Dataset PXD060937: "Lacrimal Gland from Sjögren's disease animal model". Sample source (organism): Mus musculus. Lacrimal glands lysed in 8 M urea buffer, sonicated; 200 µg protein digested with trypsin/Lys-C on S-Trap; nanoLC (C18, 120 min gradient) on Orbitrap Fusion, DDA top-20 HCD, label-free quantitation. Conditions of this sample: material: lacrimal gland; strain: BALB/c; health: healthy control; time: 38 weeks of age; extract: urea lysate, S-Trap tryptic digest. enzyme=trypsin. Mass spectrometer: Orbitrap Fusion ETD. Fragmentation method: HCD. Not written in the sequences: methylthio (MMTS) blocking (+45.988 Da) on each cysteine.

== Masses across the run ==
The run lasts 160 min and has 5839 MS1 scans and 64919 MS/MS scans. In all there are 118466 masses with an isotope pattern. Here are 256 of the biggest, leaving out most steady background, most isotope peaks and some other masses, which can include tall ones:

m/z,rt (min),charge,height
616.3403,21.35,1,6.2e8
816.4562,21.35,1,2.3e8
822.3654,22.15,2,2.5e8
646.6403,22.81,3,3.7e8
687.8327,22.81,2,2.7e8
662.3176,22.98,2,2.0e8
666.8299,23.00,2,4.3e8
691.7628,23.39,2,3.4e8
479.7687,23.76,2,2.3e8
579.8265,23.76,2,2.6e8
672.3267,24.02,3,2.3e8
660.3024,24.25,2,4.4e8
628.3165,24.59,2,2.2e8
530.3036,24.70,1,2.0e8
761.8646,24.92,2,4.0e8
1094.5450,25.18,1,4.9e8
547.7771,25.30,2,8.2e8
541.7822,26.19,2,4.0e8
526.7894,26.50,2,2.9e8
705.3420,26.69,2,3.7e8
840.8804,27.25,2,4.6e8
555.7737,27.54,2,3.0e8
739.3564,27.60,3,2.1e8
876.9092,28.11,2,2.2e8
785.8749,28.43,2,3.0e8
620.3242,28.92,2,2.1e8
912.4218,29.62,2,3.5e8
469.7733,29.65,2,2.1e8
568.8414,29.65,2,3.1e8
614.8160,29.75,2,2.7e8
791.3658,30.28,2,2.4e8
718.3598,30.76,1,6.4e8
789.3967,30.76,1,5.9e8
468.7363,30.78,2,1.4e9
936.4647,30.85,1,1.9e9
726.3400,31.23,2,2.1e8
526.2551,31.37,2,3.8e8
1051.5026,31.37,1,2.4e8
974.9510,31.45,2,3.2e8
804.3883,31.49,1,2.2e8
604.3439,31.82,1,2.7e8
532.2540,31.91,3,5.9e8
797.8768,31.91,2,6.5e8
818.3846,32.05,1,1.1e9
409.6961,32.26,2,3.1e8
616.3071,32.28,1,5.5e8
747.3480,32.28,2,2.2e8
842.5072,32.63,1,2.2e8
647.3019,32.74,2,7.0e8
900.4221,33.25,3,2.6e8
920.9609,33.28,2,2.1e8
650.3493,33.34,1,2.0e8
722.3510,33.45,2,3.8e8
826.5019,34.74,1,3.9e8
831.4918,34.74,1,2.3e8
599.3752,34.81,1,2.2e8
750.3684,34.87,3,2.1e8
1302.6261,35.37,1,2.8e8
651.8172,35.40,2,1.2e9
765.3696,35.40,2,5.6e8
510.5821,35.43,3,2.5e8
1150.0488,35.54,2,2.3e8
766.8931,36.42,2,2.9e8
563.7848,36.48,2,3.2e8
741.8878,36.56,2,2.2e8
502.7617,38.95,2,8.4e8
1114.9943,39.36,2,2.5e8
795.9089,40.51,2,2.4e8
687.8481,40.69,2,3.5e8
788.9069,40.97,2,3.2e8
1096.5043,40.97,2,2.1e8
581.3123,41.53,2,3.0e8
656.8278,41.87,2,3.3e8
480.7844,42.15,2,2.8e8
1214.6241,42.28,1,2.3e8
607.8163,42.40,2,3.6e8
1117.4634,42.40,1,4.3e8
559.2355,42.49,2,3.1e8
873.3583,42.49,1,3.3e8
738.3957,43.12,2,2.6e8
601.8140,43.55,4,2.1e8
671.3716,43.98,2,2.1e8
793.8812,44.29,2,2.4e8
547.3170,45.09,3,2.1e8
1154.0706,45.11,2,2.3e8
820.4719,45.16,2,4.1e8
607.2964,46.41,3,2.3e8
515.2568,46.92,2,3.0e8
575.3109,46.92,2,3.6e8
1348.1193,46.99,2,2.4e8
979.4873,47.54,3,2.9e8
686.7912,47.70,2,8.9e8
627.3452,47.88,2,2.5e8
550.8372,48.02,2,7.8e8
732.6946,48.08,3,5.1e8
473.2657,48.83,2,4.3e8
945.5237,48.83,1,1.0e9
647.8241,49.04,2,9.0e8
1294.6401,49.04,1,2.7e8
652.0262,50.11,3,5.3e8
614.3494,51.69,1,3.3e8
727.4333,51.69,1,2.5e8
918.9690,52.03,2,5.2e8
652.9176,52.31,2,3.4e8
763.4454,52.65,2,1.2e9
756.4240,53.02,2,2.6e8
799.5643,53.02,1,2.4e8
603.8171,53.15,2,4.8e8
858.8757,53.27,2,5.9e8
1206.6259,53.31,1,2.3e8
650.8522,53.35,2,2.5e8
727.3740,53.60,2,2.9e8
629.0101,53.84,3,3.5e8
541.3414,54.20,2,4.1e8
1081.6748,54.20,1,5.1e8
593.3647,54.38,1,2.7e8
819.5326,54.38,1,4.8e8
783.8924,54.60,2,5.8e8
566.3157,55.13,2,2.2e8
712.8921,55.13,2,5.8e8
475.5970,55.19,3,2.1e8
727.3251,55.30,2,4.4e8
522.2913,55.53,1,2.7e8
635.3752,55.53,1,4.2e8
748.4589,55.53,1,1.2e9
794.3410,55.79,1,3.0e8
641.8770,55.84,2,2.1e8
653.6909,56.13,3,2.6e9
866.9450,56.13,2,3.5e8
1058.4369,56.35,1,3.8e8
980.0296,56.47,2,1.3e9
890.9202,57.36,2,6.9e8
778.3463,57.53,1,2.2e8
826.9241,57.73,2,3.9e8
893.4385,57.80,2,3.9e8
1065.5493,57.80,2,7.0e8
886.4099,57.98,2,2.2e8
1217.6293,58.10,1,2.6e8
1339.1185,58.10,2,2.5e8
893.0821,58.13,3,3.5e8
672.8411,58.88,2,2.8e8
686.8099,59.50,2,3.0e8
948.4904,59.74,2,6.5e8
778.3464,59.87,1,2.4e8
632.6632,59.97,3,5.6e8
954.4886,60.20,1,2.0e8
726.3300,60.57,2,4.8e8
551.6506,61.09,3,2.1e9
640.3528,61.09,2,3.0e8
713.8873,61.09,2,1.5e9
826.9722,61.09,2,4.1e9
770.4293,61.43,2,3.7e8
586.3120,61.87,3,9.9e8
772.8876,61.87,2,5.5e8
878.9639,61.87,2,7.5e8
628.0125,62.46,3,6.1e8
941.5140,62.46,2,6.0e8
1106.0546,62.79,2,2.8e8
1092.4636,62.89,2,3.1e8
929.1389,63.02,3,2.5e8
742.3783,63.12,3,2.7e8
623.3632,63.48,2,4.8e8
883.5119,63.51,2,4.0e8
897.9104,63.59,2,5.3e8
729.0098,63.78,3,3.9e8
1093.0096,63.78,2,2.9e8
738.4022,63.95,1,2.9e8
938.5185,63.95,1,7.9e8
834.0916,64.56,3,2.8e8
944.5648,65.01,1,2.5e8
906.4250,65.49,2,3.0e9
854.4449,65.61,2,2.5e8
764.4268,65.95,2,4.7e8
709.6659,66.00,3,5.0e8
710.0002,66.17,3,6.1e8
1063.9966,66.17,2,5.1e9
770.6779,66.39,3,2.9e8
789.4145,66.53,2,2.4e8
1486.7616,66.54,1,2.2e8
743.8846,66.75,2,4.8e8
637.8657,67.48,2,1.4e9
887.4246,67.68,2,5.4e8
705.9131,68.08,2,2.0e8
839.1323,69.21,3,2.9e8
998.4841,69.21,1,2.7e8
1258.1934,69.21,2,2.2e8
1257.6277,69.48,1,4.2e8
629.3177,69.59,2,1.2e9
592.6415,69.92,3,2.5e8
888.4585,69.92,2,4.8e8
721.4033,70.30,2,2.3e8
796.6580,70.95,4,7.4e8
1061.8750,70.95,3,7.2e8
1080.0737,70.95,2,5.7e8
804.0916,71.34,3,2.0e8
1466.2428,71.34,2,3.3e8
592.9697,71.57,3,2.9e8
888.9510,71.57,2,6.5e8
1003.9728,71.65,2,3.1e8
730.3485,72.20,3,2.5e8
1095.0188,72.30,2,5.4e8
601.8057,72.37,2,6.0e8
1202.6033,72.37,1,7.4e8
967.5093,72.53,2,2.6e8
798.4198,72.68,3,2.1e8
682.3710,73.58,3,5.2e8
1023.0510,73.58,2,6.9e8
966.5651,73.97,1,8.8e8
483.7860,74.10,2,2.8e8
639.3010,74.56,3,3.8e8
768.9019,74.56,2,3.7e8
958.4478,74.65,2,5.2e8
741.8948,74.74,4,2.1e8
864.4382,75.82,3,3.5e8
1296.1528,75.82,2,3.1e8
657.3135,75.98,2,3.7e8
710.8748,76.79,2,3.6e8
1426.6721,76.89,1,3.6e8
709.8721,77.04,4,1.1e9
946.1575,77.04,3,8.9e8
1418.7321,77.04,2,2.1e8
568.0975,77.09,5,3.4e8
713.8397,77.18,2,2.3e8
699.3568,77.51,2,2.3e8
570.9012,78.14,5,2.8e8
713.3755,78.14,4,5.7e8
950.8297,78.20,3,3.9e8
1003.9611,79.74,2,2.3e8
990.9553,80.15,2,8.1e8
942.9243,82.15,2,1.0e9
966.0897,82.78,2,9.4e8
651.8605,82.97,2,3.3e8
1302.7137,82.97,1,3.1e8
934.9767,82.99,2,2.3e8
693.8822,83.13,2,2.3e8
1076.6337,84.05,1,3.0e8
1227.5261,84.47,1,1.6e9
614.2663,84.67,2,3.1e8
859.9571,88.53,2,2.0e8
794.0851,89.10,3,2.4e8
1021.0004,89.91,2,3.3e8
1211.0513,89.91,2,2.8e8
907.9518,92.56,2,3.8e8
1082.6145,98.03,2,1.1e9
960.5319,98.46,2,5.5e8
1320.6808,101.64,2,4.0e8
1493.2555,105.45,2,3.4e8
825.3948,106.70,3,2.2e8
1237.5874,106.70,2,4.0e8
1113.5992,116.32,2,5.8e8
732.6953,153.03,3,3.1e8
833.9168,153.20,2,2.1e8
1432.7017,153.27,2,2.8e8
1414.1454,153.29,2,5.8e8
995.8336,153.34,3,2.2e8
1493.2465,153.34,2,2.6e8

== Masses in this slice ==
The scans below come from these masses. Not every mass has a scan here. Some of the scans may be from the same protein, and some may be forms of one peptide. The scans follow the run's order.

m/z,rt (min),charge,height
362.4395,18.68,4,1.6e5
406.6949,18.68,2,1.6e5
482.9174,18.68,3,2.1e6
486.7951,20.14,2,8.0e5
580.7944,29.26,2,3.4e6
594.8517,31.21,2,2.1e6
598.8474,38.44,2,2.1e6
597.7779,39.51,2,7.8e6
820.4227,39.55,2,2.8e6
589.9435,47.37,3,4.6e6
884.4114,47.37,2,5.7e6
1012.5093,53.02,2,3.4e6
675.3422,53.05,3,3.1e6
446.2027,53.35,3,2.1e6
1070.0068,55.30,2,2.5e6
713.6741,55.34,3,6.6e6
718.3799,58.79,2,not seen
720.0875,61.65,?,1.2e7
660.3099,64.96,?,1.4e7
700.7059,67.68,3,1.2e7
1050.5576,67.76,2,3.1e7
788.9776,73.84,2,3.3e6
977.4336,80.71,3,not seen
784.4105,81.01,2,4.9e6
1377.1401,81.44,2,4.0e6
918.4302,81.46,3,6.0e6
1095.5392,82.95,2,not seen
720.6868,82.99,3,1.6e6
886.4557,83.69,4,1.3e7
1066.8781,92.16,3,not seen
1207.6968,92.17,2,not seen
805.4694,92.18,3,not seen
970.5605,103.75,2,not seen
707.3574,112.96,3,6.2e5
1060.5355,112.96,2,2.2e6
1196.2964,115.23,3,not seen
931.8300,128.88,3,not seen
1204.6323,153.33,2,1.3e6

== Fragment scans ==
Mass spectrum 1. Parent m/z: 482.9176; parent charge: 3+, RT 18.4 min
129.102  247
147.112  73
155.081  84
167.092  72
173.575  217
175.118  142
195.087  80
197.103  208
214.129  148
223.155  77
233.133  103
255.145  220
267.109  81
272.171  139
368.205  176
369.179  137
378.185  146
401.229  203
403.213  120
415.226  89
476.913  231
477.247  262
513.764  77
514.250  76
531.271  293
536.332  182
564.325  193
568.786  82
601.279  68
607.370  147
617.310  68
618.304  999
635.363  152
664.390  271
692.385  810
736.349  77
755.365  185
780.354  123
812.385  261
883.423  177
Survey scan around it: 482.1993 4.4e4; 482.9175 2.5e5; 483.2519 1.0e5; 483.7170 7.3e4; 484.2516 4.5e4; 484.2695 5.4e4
Rank 1: GRPGPVAGHSQMPR [almost certain]
Assigned peaks: 155.081: PG internal, 167.092: GH-28 internal, 175.118: y1, 195.087: GH internal, 197.103: b2-17, 214.129: b2, 233.133: b5^2+, 255.145: y2-17, 272.171: y2, 368.205: b4, 369.179: y6-18^2+, 378.185: y6^2+, 403.213: y3, 415.226: b9^2+, 476.913: prec-18^3+, 477.247: prec-17^3+, 513.764: b11-18^2+, 514.250: y4-17, 531.271: y4, 536.332: a6, 564.325: b6, 568.786: y11^2+, 601.279: y5-17, 607.370: a7, 617.310: y12^2+, 618.304: y5, 635.363: b7, 664.390: a8, 692.385: b8, 755.365: y6, 812.385: y7, 883.423: y8

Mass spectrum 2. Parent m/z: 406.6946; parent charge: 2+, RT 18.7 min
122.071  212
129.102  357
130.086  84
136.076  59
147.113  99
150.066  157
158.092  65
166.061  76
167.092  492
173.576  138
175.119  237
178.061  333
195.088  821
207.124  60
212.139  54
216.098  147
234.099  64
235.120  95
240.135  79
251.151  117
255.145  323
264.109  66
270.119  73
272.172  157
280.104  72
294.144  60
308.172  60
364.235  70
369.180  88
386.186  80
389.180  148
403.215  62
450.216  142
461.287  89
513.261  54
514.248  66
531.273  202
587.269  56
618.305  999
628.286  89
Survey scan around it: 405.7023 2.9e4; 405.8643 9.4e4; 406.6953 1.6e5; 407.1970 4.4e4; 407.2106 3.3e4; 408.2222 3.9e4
Relative to scan 1, this peptide measures about 634.36 Da lighter. The two peak together, so the shorter may have broken off the longer in the ion source. Shared peaks include that scan's y1, y2, y3, y4 and y5.
Rank 1: GHSQMPR [almost certain]
Assigned peaks: 158.092: y1-17, 167.092: a2, 175.119: y1, 195.088: b2, 216.098: SQ internal, 255.145: y2-17, 264.109: b3-18, 272.172: y2, 369.180: y6-18^2+, 386.186: y3-17, 403.215: y3, 513.261: y4-18, 514.248: y4-17, 531.273: y4, 618.305: y5

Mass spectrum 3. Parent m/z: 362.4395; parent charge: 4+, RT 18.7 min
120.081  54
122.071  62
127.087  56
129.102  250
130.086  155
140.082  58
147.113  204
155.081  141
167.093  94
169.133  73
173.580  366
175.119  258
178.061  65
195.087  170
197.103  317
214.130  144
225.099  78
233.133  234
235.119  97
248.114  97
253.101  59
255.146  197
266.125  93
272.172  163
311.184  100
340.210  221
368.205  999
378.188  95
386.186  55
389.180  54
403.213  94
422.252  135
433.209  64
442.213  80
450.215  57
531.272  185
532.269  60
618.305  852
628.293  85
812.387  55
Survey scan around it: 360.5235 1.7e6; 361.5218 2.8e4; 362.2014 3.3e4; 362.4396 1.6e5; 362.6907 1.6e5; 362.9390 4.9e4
The same neutral mass as scan 1, in a different charge state and at about the same time. The peaks in common include scan 1's b5^2+, y1, y2, y3, y4, y5, y6^2+ and y7.
Rank 1: GRPGPVAGHSQMPR [almost certain]
Assigned peaks: 127.087: PG-28 internal, 155.081: PG internal, 167.093: GH-28 internal, 175.119: y1, 195.087: GH internal, 197.103: b2-17, 214.130: b2, 225.099: HS internal, 233.133: b5^2+, 255.146: y2-17, 266.125: AGH internal, 272.172: y2, 311.184: b3, 340.210: a4, 368.205: b4, 378.188: y6^2+, 386.186: y3-17, 403.213: y3, 433.209: y8-18^2+, 442.213: y8^2+, 531.272: y4, 618.305: y5, 812.387: y7

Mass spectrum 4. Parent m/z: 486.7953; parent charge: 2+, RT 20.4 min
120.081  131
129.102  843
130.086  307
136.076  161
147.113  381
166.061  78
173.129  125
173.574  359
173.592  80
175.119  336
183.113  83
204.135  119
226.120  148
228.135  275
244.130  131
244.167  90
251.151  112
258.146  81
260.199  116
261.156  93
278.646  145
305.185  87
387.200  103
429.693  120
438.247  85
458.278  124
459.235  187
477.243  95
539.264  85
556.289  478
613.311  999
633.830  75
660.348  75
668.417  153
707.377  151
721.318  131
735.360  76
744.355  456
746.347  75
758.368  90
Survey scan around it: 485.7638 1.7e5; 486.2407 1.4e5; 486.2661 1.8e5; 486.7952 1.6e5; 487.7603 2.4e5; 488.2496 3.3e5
Rank 1: RVLLGETGK [about even]
Assigned peaks: 129.102: y1-18, 130.086: y1-17, 147.113: y1, 204.135: y2, 305.185: y3, 668.417: b6

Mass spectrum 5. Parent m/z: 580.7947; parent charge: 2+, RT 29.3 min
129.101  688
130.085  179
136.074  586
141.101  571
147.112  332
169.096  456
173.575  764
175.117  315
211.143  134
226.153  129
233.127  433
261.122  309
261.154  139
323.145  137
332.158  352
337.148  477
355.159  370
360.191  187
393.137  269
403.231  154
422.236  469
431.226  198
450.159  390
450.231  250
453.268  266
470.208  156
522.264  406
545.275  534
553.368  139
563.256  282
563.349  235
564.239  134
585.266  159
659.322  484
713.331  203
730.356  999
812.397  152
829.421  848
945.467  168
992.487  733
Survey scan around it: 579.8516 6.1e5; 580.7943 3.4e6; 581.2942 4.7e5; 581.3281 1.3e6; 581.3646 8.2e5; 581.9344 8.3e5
Rank 1: APYVAHNFNK [almost certain]
Assigned peaks: 129.101: y1-18, 130.085: y1-17, 136.074: imm(Y), 141.101: a2, 147.112: y1, 169.096: b2, 233.127: PY-28 internal, 261.122: PY internal, 261.154: y2, 323.145: AHN internal, 332.158: b3, 360.191: PYV internal, 403.231: a4, 431.226: b4, 470.208: AHNF internal, 522.264: y4, 545.275: y9^2+, 659.322: y5, 713.331: y6-17, 730.356: y6, 812.397: y7-17, 829.421: y7, 992.487: y8

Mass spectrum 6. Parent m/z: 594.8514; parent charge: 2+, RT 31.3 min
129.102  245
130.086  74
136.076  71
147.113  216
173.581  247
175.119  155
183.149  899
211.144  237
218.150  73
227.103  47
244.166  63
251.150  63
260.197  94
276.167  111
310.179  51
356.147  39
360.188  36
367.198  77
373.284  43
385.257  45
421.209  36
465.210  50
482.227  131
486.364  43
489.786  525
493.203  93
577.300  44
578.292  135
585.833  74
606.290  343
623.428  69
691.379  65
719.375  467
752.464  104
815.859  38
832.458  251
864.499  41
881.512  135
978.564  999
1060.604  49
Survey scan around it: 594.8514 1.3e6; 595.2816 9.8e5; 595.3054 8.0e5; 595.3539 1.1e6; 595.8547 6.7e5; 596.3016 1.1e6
Rank 1: PIPEEHLILK [almost certain]
Assigned peaks: 129.102: y1-18, 130.086: y1-17, 147.113: y1, 183.149: a2, 211.144: b2, 227.103: PE internal, 251.150: HL internal, 260.197: y2, 356.147: PEE internal, 373.284: y3, 486.364: y4, 489.786: y8^2+, 493.203: PEEH internal, 606.290: PEEHL internal, 623.428: y5, 719.375: PEEHLI internal, 752.464: y6, 881.512: y7, 978.564: y8

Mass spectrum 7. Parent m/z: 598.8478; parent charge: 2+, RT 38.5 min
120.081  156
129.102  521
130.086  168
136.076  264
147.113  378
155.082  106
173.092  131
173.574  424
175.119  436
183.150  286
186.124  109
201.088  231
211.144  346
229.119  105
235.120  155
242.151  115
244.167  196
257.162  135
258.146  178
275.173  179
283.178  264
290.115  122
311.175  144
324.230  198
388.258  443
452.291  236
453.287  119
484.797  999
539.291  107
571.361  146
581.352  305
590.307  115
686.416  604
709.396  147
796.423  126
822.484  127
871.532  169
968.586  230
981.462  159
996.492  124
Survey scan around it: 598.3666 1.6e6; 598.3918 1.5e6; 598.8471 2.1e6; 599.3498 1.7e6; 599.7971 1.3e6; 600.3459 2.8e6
Rank 1: no reliable match

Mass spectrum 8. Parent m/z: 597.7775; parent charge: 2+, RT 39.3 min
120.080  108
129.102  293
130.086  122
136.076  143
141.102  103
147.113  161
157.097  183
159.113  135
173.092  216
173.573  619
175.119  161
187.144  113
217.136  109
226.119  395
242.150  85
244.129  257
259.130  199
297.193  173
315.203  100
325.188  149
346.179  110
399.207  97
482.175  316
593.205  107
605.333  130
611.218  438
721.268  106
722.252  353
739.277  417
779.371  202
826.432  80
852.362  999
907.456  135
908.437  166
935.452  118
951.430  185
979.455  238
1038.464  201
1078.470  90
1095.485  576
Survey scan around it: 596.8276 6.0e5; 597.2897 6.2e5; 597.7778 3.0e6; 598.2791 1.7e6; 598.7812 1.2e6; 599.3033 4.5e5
Rank 1: VGSVLQEGCEK [almost certain]
Assigned peaks: 129.102: a2, 130.086: y1-17, 147.113: y1, 157.097: b2, 226.119: b3-18, 242.150: LQ internal, 244.129: b3, 259.130: y2-17, 325.188: b4-18, 482.175: y4, 593.205: y5-18, 611.218: y5, 721.268: y6-18, 722.252: y6-17, 739.277: y6, 852.362: y7, 951.430: y8, 1038.464: y9, 1095.485: y10

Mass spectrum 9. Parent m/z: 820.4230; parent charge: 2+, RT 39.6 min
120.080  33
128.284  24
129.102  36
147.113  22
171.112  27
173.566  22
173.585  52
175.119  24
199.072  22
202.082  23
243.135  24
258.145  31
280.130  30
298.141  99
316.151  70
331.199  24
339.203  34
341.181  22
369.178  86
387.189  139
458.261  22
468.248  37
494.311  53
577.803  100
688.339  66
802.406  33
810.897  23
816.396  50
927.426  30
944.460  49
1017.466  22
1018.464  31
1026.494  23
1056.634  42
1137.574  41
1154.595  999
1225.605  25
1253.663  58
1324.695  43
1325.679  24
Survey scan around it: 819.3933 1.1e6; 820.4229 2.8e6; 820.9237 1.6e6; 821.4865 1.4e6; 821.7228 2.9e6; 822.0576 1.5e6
Rank 1: ESVAVPLQQGAEQQR [almost certain]
Assigned peaks: 171.112: VA internal, 175.119: y1, 199.072: b2-18, 258.145: SVA internal, 298.141: b3-18, 316.151: b3, 339.203: PLQ internal, 369.178: b4-18, 387.189: b4, 468.248: b5-18, 577.803: y10^2+, 688.339: y6, 816.396: y7, 927.426: y8-17, 944.460: y8, 1137.574: y10-17, 1154.595: y10, 1253.663: y11, 1324.695: y12

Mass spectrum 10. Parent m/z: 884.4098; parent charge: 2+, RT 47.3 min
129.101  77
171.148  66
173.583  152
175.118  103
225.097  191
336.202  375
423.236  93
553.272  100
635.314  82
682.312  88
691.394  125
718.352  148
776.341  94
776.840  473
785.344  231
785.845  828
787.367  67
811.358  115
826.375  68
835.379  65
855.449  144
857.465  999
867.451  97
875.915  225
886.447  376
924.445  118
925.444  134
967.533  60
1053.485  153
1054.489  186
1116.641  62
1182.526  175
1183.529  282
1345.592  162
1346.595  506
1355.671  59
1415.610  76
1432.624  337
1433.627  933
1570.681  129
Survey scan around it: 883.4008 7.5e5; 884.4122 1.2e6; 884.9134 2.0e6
Rank 1: VVHSYEELEENYTR [almost certain]
Assigned peaks: 171.148: a2, 175.118: y1, 336.202: b3, 423.236: b4, 553.272: y4, 682.312: y5, 776.341: y12-18^2+, 785.344: y12^2+, 811.358: y6, 826.375: b7-18, 924.445: y7, 925.444: y7 13C, 1053.485: y8, 1054.489: y8 13C, 1182.526: y9, 1345.592: y10, 1432.624: y11

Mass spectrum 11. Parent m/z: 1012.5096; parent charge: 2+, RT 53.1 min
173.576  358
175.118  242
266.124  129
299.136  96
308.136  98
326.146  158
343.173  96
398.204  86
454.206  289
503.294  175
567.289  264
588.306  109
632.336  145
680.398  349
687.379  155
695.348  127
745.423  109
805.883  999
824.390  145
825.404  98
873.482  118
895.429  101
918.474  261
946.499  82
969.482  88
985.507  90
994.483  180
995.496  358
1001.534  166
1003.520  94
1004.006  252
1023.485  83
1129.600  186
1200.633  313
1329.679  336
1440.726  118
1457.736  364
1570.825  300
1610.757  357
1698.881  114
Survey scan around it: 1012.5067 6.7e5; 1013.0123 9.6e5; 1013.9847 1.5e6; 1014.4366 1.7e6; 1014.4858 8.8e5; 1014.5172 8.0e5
Rank 1: TSHQLQEAQQQLESLQR [almost certain]
Assigned peaks: 175.118: y1, 266.124: HQ internal, 308.136: b3-18, 326.146: b3, 454.206: b4, 503.294: y4, 567.289: b5, 632.336: y5, 695.348: b6, 745.423: y6, 824.390: b7, 873.482: y7, 895.429: b8, 918.474: y15^2+, 995.496: a9, 1001.534: y8, 1004.006: prec-17^2+, 1023.485: b9, 1129.600: y9, 1200.633: y10, 1329.679: y11, 1457.736: y12, 1570.825: y13, 1698.881: y14

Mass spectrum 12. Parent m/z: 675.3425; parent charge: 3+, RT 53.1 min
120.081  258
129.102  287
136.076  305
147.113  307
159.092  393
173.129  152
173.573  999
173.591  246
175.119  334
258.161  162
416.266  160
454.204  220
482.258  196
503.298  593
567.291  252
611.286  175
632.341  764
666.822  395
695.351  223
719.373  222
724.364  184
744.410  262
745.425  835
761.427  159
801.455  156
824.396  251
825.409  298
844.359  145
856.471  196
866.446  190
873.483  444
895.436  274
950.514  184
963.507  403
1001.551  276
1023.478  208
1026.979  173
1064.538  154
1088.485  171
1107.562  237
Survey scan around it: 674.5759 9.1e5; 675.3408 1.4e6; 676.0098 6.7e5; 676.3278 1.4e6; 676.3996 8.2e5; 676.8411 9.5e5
The same neutral mass as scan 11, at another charge and at about the same time. The peaks in common include that scan's b8, b9, y1, y4, y5, y6, y7 and y8.
Rank 1: TSHQLQEAQQQLESLQR [almost certain]
Assigned peaks: 175.119: y1, 416.266: y3, 454.204: b4, 503.298: y4, 567.291: b5, 632.341: y5, 695.351: b6, 745.425: y6, 824.396: b7, 856.471: y7-17, 873.483: y7, 895.436: b8, 1001.551: y8, 1023.478: b9

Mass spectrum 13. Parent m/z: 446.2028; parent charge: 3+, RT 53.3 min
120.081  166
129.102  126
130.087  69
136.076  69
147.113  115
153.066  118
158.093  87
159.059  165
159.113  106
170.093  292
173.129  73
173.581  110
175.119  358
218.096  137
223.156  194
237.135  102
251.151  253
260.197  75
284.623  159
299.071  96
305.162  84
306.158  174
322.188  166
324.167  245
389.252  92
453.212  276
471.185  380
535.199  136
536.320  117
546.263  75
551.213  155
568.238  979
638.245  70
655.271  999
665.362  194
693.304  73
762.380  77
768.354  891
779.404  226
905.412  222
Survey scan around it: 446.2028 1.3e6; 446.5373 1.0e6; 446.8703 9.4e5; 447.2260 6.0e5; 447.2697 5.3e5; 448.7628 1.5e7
Rank 1: NMSVHLSPCFR [almost certain]
Assigned peaks: 120.081: imm(F), 158.093: y1-17, 175.119: y1, 218.096: a2, 223.156: HL-28 internal, 237.135: VH internal, 251.151: HL internal, 284.623: y4^2+, 305.162: y2-17, 306.158: SVH-18 internal, 322.188: y2, 324.167: SVH internal, 453.212: y7^2+, 471.185: y3, 546.263: y9^2+, 551.213: y4-17, 568.238: y4, 638.245: y5-17, 655.271: y5, 768.354: y6, 905.412: y7

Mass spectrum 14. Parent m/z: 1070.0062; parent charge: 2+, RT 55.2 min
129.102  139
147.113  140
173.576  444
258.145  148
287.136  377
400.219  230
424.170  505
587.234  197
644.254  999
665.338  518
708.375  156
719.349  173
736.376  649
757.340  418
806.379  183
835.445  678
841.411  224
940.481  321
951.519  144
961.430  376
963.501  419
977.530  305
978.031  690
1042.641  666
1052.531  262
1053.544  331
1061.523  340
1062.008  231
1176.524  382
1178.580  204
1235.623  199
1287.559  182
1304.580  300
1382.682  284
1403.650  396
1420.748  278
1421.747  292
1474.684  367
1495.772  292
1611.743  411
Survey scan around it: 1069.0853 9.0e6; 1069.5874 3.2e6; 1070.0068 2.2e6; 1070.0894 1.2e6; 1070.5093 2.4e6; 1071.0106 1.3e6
Rank 1: SAQLQHAVQSQGFIGYCQK [almost certain]
Assigned peaks: 129.102: y1-18, 147.113: y1, 258.145: y2-17, 287.136: b3, 400.219: b4, 424.170: y3, 587.234: y4, 644.254: y5, 665.338: b6, 719.349: b7-17, 736.376: b7, 757.340: y6, 806.379: y14^2+, 835.445: b8, 961.430: y8, 963.501: b9, 1176.524: y10, 1235.623: b12, 1287.559: y11-17, 1304.580: y11, 1382.682: b13, 1403.650: y12, 1474.684: y13, 1495.772: b14, 1611.743: y14

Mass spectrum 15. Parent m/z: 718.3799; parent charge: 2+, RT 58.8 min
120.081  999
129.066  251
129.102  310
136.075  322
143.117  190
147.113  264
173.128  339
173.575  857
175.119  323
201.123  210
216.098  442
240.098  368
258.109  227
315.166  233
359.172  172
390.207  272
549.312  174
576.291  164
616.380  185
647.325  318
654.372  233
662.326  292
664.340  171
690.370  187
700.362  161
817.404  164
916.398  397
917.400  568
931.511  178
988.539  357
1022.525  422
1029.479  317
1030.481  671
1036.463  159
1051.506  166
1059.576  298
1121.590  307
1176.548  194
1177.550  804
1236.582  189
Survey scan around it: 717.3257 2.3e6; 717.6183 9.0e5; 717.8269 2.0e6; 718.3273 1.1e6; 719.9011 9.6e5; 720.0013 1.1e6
Rank 1: SQVVTEKDFLNR [almost certain]
Assigned peaks: 120.081: imm(F), 175.119: y1, 216.098: b2, 315.166: b3, 549.312: y4, 664.340: y5, 1022.525: y8, 1121.590: y9

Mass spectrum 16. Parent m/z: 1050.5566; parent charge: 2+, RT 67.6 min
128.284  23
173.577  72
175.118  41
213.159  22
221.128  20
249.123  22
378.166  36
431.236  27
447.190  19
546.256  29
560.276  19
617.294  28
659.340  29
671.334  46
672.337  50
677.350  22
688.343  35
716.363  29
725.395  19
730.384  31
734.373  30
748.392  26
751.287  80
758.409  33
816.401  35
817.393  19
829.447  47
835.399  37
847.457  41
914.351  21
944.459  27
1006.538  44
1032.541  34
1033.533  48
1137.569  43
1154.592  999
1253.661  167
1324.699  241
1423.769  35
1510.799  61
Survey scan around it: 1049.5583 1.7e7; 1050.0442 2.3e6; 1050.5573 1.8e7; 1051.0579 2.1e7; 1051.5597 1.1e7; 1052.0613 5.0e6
Against scan 9, the neutral mass is about 460.27 Da heavier. The peaks in common include that scan's y1, y6, y7, y8, y10, y11 and y12. Shifted by that mass: that scan's b4 to 847.457 (b8 here).
Rank 1: LVTFESVAVPLQQGAEQQR [almost certain]
Assigned peaks: 175.118: y1, 213.159: b2, 221.128: TF-28 internal, 249.123: TF internal, 378.166: TFE internal, 431.236: y3, 560.276: y4, 659.340: b6-18, 677.350: b6, 688.343: y6, 758.409: b7-18, 816.401: y7, 829.447: b8-18, 847.457: b8, 944.459: y8, 1137.569: y10-17, 1154.592: y10, 1253.661: y11, 1324.699: y12, 1423.769: y13, 1510.799: y14

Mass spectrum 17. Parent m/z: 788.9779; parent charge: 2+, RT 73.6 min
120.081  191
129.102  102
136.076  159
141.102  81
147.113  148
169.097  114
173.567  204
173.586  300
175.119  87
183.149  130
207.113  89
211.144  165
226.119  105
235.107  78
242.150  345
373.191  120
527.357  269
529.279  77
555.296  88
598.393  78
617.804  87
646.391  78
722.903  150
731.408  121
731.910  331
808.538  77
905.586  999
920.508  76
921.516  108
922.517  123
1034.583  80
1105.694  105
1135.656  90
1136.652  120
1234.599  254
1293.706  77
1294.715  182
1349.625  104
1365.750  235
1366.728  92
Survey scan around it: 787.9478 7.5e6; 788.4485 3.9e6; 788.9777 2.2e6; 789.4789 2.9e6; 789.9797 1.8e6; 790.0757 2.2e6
Rank 1: LQMVTVPPIAPGILK [almost certain]
Assigned peaks: 129.102: y1-18, 147.113: y1, 226.119: APG internal, 242.150: b2, 373.191: b3, 527.357: y5, 555.296: b5-18, 598.393: y6, 808.538: y8, 905.586: y9, 1105.694: y11

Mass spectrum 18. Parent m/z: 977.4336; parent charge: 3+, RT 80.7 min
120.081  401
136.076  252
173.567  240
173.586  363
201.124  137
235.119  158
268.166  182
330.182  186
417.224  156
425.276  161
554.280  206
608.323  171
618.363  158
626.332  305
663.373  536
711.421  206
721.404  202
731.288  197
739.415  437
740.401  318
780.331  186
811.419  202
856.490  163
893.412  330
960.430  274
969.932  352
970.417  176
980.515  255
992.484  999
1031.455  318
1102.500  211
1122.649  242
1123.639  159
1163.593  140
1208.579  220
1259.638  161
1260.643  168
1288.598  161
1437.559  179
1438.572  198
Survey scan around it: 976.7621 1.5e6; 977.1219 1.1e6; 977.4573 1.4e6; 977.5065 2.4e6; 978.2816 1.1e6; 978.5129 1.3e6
Rank 1: HVN[Deamidated]GQDQIVPGLYACGEAACASVHGANR [more likely than not]; alternatively HVNGQDQ[Deamidated]IVPGLYACGEAACASVHGANR [less likely]
Assigned peaks (best match): 136.076: imm(Y), 268.166: PGL internal, 417.224: y4, 554.280: y5, 780.331: b7, 811.419: y8, 893.412: b8, 960.430: y9, 992.484: b9, 1031.455: y10, 1102.500: y11, 1259.638: b12, 1260.643: b12 13C, 1437.559: y14, 1438.572: y14 13C

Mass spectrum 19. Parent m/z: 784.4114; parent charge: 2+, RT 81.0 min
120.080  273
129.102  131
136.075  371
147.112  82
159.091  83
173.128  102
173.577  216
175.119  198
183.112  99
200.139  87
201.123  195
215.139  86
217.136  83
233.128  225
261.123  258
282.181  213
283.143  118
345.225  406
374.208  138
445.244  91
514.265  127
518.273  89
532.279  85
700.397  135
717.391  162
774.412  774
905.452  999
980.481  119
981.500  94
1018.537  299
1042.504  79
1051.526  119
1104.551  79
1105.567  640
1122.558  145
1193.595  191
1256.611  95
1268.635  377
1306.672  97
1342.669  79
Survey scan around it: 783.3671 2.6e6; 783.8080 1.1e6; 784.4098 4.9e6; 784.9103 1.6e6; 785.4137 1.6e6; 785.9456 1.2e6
Rank 1: ISVYSIMGGSIDGLR [almost certain]
Assigned peaks: 136.075: imm(Y), 173.128: a2, 175.119: y1, 183.112: b2-18, 201.123: b2, 282.181: b3-18, 345.225: y3, 445.244: b4-18, 532.279: b5-18, 717.391: y7, 774.412: y8, 905.452: y9, 1018.537: y10, 1105.567: y11, 1268.635: y12

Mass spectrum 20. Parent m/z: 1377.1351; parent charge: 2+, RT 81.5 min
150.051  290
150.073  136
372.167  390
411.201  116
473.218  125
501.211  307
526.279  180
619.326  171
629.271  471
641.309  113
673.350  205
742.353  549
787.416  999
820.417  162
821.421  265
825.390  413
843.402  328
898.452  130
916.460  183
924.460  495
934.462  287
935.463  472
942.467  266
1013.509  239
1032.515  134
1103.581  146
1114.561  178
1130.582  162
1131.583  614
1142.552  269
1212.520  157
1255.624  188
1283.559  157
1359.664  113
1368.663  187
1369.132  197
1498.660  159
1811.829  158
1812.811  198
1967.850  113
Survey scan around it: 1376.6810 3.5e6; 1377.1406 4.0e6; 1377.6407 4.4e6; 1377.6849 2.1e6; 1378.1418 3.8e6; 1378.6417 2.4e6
Rank 1: AYHEQLTVAEITNACFEPANQMVK [almost certain]
Assigned peaks: 372.167: b3, 411.201: PANQ internal, 473.218: a4, 501.211: b4, 619.326: y5, 629.271: b5, 641.309: PANQMV internal, 742.353: b6, 787.416: y7, 825.390: b7-18, 843.402: b7, 898.452: y8-18, 916.460: y8, 924.460: b8-18, 942.467: b8, 1013.509: b9, 1114.561: a10, 1142.552: b10, 1212.520: y10, 1255.624: b11, 1283.559: y11, 1498.660: y13, 1811.829: y16

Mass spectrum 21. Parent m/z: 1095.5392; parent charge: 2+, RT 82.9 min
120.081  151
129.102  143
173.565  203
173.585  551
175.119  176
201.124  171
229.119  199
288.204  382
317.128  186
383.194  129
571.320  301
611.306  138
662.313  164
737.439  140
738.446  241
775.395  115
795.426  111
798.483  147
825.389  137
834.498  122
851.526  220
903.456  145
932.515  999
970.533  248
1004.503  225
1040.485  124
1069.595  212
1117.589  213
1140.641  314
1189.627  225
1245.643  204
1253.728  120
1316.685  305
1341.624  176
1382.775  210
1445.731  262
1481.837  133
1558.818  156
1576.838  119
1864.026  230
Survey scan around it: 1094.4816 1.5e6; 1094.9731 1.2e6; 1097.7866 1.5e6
Rank 1: MGQVSELEAQLTQLTEEQR [almost certain]
Assigned peaks: 175.119: y1, 317.128: b3, 662.313: y5, 775.395: y6, 903.456: y7, 1004.503: y8, 1117.589: y9, 1245.643: y10, 1316.685: y11, 1445.731: y12, 1558.818: y13
Another precursor seems to contribute: DIVPGDIVEIAVGDKVPADIR/2 at m/z 1096.10, with 229.119: b2, 288.204: y2, 571.320: y5, 798.483: y7, 970.533: y9, 1140.641: y11, 1253.728: y12, 1382.775: y13, 1481.837: y14, 1864.026: y18

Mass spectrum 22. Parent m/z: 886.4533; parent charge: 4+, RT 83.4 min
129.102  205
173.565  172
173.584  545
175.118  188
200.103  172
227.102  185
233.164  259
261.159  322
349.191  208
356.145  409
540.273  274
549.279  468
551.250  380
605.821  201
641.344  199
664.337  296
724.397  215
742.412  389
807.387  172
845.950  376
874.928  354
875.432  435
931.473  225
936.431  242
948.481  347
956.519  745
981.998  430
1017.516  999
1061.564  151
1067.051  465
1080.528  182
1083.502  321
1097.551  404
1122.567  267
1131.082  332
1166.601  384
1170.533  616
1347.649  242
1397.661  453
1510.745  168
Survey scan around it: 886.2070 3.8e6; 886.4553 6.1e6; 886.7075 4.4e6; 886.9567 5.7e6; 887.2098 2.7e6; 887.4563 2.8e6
Rank 1: QSKPVTTPEEIAQVATISANGDKDIGNIISDAMK picked at isotope +1 [highly likely]
Assigned peaks: 129.102: y1-18, 200.103: AQ internal, 227.102: PE internal, 349.191: y3, 356.145: PEE internal, 540.273: b10-18^2+, 549.279: b10^2+, 551.250: y5, 605.821: b11^2+, 641.344: b12^2+, 664.337: y6, 724.397: b7-18, 742.412: b7, 874.928: y17^2+, 875.432: y17^2+ 13C, 931.473: y18^2+, 948.481: y9, 981.998: y19^2+, 1017.516: y20^2+, 1061.564: y10, 1067.051: y21^2+, 1080.528: b10-17, 1097.551: b10, 1122.567: y22-17^2+, 1131.082: y22^2+, 1166.601: y23^2+

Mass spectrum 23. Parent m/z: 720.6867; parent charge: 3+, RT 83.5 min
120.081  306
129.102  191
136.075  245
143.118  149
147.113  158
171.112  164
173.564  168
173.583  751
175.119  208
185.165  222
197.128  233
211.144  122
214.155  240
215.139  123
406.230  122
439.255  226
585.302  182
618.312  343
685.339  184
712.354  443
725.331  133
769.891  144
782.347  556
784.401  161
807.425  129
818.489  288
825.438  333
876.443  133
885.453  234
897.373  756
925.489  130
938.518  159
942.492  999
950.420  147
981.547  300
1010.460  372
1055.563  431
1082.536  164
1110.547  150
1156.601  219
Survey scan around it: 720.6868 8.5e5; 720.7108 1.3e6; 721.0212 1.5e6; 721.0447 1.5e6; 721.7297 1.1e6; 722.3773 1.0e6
Rank 1: QLLTDFCTHLPNLPDSTAK [highly likely]
Assigned peaks: 120.081: imm(F), 129.102: y1-18, 147.113: y1, 214.155: a2, 406.230: y4, 439.255: b4-17, 618.312: y6, 942.492: y9, 950.420: b8-18, 1055.563: y10

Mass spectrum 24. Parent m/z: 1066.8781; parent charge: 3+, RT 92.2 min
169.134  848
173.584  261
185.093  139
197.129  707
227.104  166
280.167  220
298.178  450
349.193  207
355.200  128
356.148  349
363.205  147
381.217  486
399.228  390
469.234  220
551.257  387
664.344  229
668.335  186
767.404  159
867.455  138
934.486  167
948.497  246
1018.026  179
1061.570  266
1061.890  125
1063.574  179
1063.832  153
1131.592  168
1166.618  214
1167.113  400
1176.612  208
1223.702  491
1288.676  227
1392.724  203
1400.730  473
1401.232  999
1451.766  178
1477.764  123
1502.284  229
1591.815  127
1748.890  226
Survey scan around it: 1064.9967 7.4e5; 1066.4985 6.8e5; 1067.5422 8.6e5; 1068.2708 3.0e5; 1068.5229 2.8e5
Rank 1: PVTTPEEIAQVATISANGDKDIGNIISDAMK [highly likely]
Assigned peaks: 169.134: a2, 197.129: b2, 227.104: PE internal, 280.167: b3-18, 298.178: b3, 349.193: y3, 356.148: PEE internal, 381.217: b4-18, 399.228: b4, 469.234: PEEI internal, 551.257: y5, 664.344: y6, 668.335: PEEIAQ internal, 867.455: b8, 948.497: y9, 1061.570: y10, 1166.618: y23^2+, 1167.113: y23^2+ 13C, 1176.612: y11, 1400.730: y27^2+, 1401.232: y27^2+ 13C, 1591.815: b16-17, 1748.890: y17

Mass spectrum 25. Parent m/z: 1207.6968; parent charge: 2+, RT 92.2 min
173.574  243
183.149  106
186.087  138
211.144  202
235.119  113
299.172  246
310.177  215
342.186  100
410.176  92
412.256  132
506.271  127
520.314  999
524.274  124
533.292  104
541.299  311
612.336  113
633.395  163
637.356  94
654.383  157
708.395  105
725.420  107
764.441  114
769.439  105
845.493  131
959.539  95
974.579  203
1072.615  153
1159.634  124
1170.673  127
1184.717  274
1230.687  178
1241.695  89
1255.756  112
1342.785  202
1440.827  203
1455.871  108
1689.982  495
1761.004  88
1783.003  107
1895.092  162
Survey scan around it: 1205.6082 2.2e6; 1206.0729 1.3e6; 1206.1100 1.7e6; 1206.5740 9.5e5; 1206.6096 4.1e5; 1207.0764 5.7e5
Rank 1: ANLLEIAPHLSAPLPIMLPLYK [almost certain]
Assigned peaks: 183.149: PL-28 internal, 186.087: b2, 211.144: PL internal, 235.119: PH internal, 299.172: b3, 310.177: y2, 342.186: PIM internal, 412.256: b4, 506.271: PHLSA internal, 520.314: y4, 524.274: b5-17, 541.299: b5, 633.395: y5, 637.356: b6-17, 654.383: b6, 708.395: b7-17, 725.420: b7, 764.441: y6, 769.439: b15^2+, 845.493: y15^2+, 959.539: b9, 974.579: y8, 1072.615: b10, 1184.717: y10, 1230.687: b12, 1255.756: y11, 1342.785: y12, 1440.827: b14, 1455.871: y13, 1689.982: y15, 1761.004: y16, 1895.092: b18

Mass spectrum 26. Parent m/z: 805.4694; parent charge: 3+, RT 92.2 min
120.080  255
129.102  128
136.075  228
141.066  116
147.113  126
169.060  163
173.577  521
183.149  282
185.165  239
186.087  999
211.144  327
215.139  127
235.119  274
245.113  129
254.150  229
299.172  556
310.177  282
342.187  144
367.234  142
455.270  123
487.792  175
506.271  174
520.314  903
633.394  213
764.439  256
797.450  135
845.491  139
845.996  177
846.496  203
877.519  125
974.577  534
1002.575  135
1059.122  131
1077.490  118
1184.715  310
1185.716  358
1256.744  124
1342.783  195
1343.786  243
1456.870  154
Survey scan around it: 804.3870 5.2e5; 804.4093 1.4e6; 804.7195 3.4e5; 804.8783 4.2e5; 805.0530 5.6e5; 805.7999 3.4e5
The same neutral mass as scan 25, in a different charge state and at about the same time. The peaks in common include scan 25's y2, y4, y5, y6, y8, y10, y12 and y15^2+.
Rank 1: ANLLEIAPHLSAPLPIMLPLYK [almost certain]
Assigned peaks: 129.102: y1-18, 136.075: imm(Y), 147.113: y1, 169.060: b2-17, 183.149: PL-28 internal, 186.087: b2, 211.144: PL internal, 235.119: PH internal, 299.172: b3, 310.177: y2, 342.187: PIM internal, 455.270: LPIM internal, 487.792: y8^2+, 506.271: PHLSA internal, 520.314: y4, 633.394: y5, 764.439: y6, 845.491: y15^2+, 845.996: y15^2+ 13C, 846.496: y15^2+ 13C2, 877.519: y7, 974.577: y8, 1184.715: y10, 1185.716: y10 13C, 1342.783: y12, 1343.786: y12 13C

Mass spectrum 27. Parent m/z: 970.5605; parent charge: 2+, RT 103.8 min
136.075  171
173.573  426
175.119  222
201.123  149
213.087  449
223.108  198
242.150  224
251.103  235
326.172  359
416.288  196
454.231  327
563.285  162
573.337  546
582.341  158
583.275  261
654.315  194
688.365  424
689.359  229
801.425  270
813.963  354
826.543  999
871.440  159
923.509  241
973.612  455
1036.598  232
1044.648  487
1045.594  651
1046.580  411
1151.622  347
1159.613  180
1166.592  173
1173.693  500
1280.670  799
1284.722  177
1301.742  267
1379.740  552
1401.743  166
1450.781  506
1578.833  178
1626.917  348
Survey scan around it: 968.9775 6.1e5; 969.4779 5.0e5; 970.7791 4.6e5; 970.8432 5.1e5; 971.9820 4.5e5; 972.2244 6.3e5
Rank 1: LSIPDLQEAFPSLLGVLK [highly likely]
Assigned peaks: 201.123: b2, 326.172: IPD internal, 416.288: y4, 454.231: PDLQ internal, 583.275: PDLQE internal, 654.315: PDLQEA internal, 813.963: y15^2+, 826.543: y8, 973.612: y9, 1044.648: y10, 1173.693: y11, 1284.722: y12-17, 1301.742: y12, 1626.917: y15

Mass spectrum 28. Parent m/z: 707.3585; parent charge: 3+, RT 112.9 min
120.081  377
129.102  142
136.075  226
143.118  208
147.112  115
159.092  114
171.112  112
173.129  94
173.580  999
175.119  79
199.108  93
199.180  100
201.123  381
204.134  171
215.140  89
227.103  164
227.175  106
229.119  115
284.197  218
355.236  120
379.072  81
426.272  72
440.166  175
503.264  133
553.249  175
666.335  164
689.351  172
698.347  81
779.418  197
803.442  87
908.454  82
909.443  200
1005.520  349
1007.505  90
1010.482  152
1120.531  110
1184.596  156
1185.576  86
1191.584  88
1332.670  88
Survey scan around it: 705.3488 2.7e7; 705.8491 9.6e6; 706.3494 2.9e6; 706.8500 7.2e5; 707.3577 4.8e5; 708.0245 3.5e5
Rank 1: GILAVAWSMADPELLLSCGK [almost certain]
Assigned peaks: 129.102: y1-18, 143.118: a2, 147.112: y1, 159.092: imm(W), 171.112: b2, 204.134: y2, 284.197: b3, 355.236: b4, 440.166: y4, 503.264: y9^2+, 553.249: y5, 666.335: y6, 779.418: y7, 908.454: y8, 1005.520: y9, 1120.531: y10, 1191.584: y11

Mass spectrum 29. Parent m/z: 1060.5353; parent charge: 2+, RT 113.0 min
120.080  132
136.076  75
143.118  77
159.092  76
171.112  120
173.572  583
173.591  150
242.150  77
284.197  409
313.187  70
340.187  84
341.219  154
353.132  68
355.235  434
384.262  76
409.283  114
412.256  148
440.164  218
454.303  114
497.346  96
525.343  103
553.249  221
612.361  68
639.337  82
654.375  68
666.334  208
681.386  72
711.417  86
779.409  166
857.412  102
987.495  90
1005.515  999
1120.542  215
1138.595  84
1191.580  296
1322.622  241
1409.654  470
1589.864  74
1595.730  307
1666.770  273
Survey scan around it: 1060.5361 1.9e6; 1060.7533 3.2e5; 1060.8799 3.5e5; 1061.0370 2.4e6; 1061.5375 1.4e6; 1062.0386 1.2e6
Same neutral mass as scan 28, in a different charge state and at about the same time. Shared peaks include scan 28's b3, b4, y4, y5, y6, y9, y10 and y11.
Rank 1: GILAVAWSMADPELLLSCGK [almost certain]
Assigned peaks: 143.118: a2, 159.092: imm(W), 171.112: b2, 242.150: AVA internal, 284.197: b3, 340.187: PEL internal, 353.132: y3, 355.235: b4, 440.164: y4, 454.303: b5, 497.346: a6, 525.343: b6, 553.249: y5, 666.334: y6, 711.417: b7, 987.495: y9-18, 1005.515: y9, 1120.542: y10, 1191.580: y11, 1322.622: y12, 1409.654: y13, 1595.730: y14, 1666.770: y15

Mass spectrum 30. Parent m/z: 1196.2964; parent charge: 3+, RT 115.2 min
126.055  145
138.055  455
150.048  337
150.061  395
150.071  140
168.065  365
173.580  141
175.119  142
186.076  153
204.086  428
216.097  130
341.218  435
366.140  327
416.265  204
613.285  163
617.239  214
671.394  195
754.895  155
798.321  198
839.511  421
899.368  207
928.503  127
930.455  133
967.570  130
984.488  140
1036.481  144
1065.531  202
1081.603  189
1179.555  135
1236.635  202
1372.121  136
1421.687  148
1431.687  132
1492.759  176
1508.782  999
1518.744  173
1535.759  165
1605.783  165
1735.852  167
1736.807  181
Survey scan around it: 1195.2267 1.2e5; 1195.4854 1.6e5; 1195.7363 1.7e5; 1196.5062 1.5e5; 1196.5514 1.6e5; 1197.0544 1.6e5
Rank 1: MSQYASLLAAQGSIAAALAFLPDNTNQPNIVQLR [about even]
Assigned peaks: 175.119: y1, 341.218: IVQ internal, 416.265: y3, 754.895: y13^2+, 839.511: y7, 967.570: y8, 1081.603: y9, 1492.759: b15, 1508.782: y13

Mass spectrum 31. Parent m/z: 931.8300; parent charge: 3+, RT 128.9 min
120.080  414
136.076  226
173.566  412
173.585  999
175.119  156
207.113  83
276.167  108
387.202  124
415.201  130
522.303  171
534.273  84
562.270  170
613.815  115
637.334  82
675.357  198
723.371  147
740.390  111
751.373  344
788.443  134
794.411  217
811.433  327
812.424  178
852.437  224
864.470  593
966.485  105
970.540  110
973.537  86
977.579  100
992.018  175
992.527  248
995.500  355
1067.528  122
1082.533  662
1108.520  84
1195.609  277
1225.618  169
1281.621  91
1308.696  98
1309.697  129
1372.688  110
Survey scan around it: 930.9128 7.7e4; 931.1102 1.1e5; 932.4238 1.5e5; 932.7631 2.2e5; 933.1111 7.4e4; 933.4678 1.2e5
Rank 1: EAAQLNLAPPGYFLLLSMLNDFVTR [almost certain]
Assigned peaks: 120.080: imm(F), 136.076: imm(Y), 175.119: y1, 276.167: y2, 415.201: PPGY internal, 522.303: y4, 562.270: PPGYF internal, 637.334: y5, 723.371: b7-17, 740.390: b7, 751.373: y6, 794.411: b8-17, 811.433: b8, 864.470: y7, 992.018: y17^2+, 992.527: y17^2+ 13C, 995.500: y8, 1082.533: y9, 1195.609: y10, 1225.618: b12, 1308.696: y11, 1309.697: y11 13C, 1372.688: b13

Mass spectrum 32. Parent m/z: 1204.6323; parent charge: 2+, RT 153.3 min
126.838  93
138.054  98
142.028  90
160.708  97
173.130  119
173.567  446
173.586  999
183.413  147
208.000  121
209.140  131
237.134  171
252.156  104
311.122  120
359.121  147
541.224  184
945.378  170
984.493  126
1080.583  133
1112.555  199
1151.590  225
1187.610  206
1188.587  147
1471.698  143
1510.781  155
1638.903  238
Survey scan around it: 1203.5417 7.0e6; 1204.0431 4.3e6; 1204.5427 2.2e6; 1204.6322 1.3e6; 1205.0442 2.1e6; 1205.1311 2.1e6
Rank 1: no reliable match

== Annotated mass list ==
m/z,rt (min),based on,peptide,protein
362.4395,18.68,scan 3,GRPGPVAGHSQMPR,Sec31a
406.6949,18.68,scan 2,GHSQMPR,Sec31a
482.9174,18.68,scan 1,GRPGPVAGHSQMPR,Sec31a
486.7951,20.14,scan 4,RVLLGETGK (uncertain),"Rps11, if the peptide is right"
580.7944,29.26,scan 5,APYVAHNFNK,Pc
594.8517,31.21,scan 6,PIPEEHLILK,Sec31a
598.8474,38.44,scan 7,unknown,-
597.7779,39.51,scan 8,VGSVLQEGCEK,Sdha
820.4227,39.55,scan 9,ESVAVPLQQGAEQQR,Sec31a
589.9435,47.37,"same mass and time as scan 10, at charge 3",VVHSYEELEENYTR,Pc
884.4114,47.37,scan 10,VVHSYEELEENYTR,Pc
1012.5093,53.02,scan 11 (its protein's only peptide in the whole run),TSHQLQEAQQQLESLQR,Cracr2a (rests on one peptide)
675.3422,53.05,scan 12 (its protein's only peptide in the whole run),TSHQLQEAQQQLESLQR,Cracr2a (rests on one peptide)
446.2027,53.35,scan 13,NMSVHLSPCFR,Rps11
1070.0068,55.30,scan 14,SAQLQHAVQSQGFIGYCQK,Sec31a
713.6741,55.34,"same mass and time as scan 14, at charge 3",SAQLQHAVQSQGFIGYCQK,Sec31a
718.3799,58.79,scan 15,SQVVTEKDFLNR,Sec31a
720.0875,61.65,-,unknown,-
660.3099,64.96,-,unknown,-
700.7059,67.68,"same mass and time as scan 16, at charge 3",LVTFESVAVPLQQGAEQQR,Sec31a
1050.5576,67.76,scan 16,LVTFESVAVPLQQGAEQQR,Sec31a
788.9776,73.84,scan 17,LQMVTVPPIAPGILK,Dop1b
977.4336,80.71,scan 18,HVN[Deamidated]GQDQIVPGLYACGEAACASVHGANR (uncertain),"Sdha, if the peptide is right"
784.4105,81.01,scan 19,ISVYSIMGGSIDGLR,Sec31a
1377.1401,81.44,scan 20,AYHEQLTVAEITNACFEPANQMVK,Tuba1c
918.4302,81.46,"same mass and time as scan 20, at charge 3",AYHEQLTVAEITNACFEPANQMVK,Tuba1c
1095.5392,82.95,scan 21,MGQVSELEAQLTQLTEEQR,Golga4
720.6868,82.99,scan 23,QLLTDFCTHLPNLPDSTAK,Cops4
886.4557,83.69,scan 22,QSKPVTTPEEIAQVATISANGDKDIGNIISDAMK picked at isotope +1,Hspd1
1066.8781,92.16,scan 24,PVTTPEEIAQVATISANGDKDIGNIISDAMK,Hspd1
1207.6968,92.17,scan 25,ANLLEIAPHLSAPLPIMLPLYK,Gpd2
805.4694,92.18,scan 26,ANLLEIAPHLSAPLPIMLPLYK,Gpd2
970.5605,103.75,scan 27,LSIPDLQEAFPSLLGVLK,Dop1b
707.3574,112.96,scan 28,GILAVAWSMADPELLLSCGK,Sec31a
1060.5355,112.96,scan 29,GILAVAWSMADPELLLSCGK,Sec31a
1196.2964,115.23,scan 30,MSQYASLLAAQGSIAAALAFLPDNTNQPNIVQLR (uncertain),"Sec31a, if the peptide is right"
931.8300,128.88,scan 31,EAAQLNLAPPGYFLLLSMLNDFVTR,Dop1b
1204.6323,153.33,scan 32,unknown,-

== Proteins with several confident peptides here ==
- Scans 1, 2, 3, 6, 9, 14, 15, 16, 19, 28 and 29: 9 peptides of Protein transport protein Sec31A (Sec31a, Q3UPL0). These scans cover residues 262-281, 328-342, 404-422, 429-459, 811-824 and 1121-1130 of its 1230 residues. Scan 30 may belong here too.
- Scans 5 and 10: 2 peptides of Pyruvate carboxylase, mitochondrial (Pc, Q05920). These scans cover residues 206-219 and 591-600 of its 1178 residues.
- Scans 17, 27 and 31: 3 peptides of Protein DOP1B (Dop1b, Q3UHQ6). These scans cover residues 848-862 and 1771-1813 of its 2295 residues.
- Scans 22 and 24: 2 peptides of 60 kDa heat shock protein, mitochondrial (Hspd1, P63038). These scans cover residues 158-191 of its 573 residues.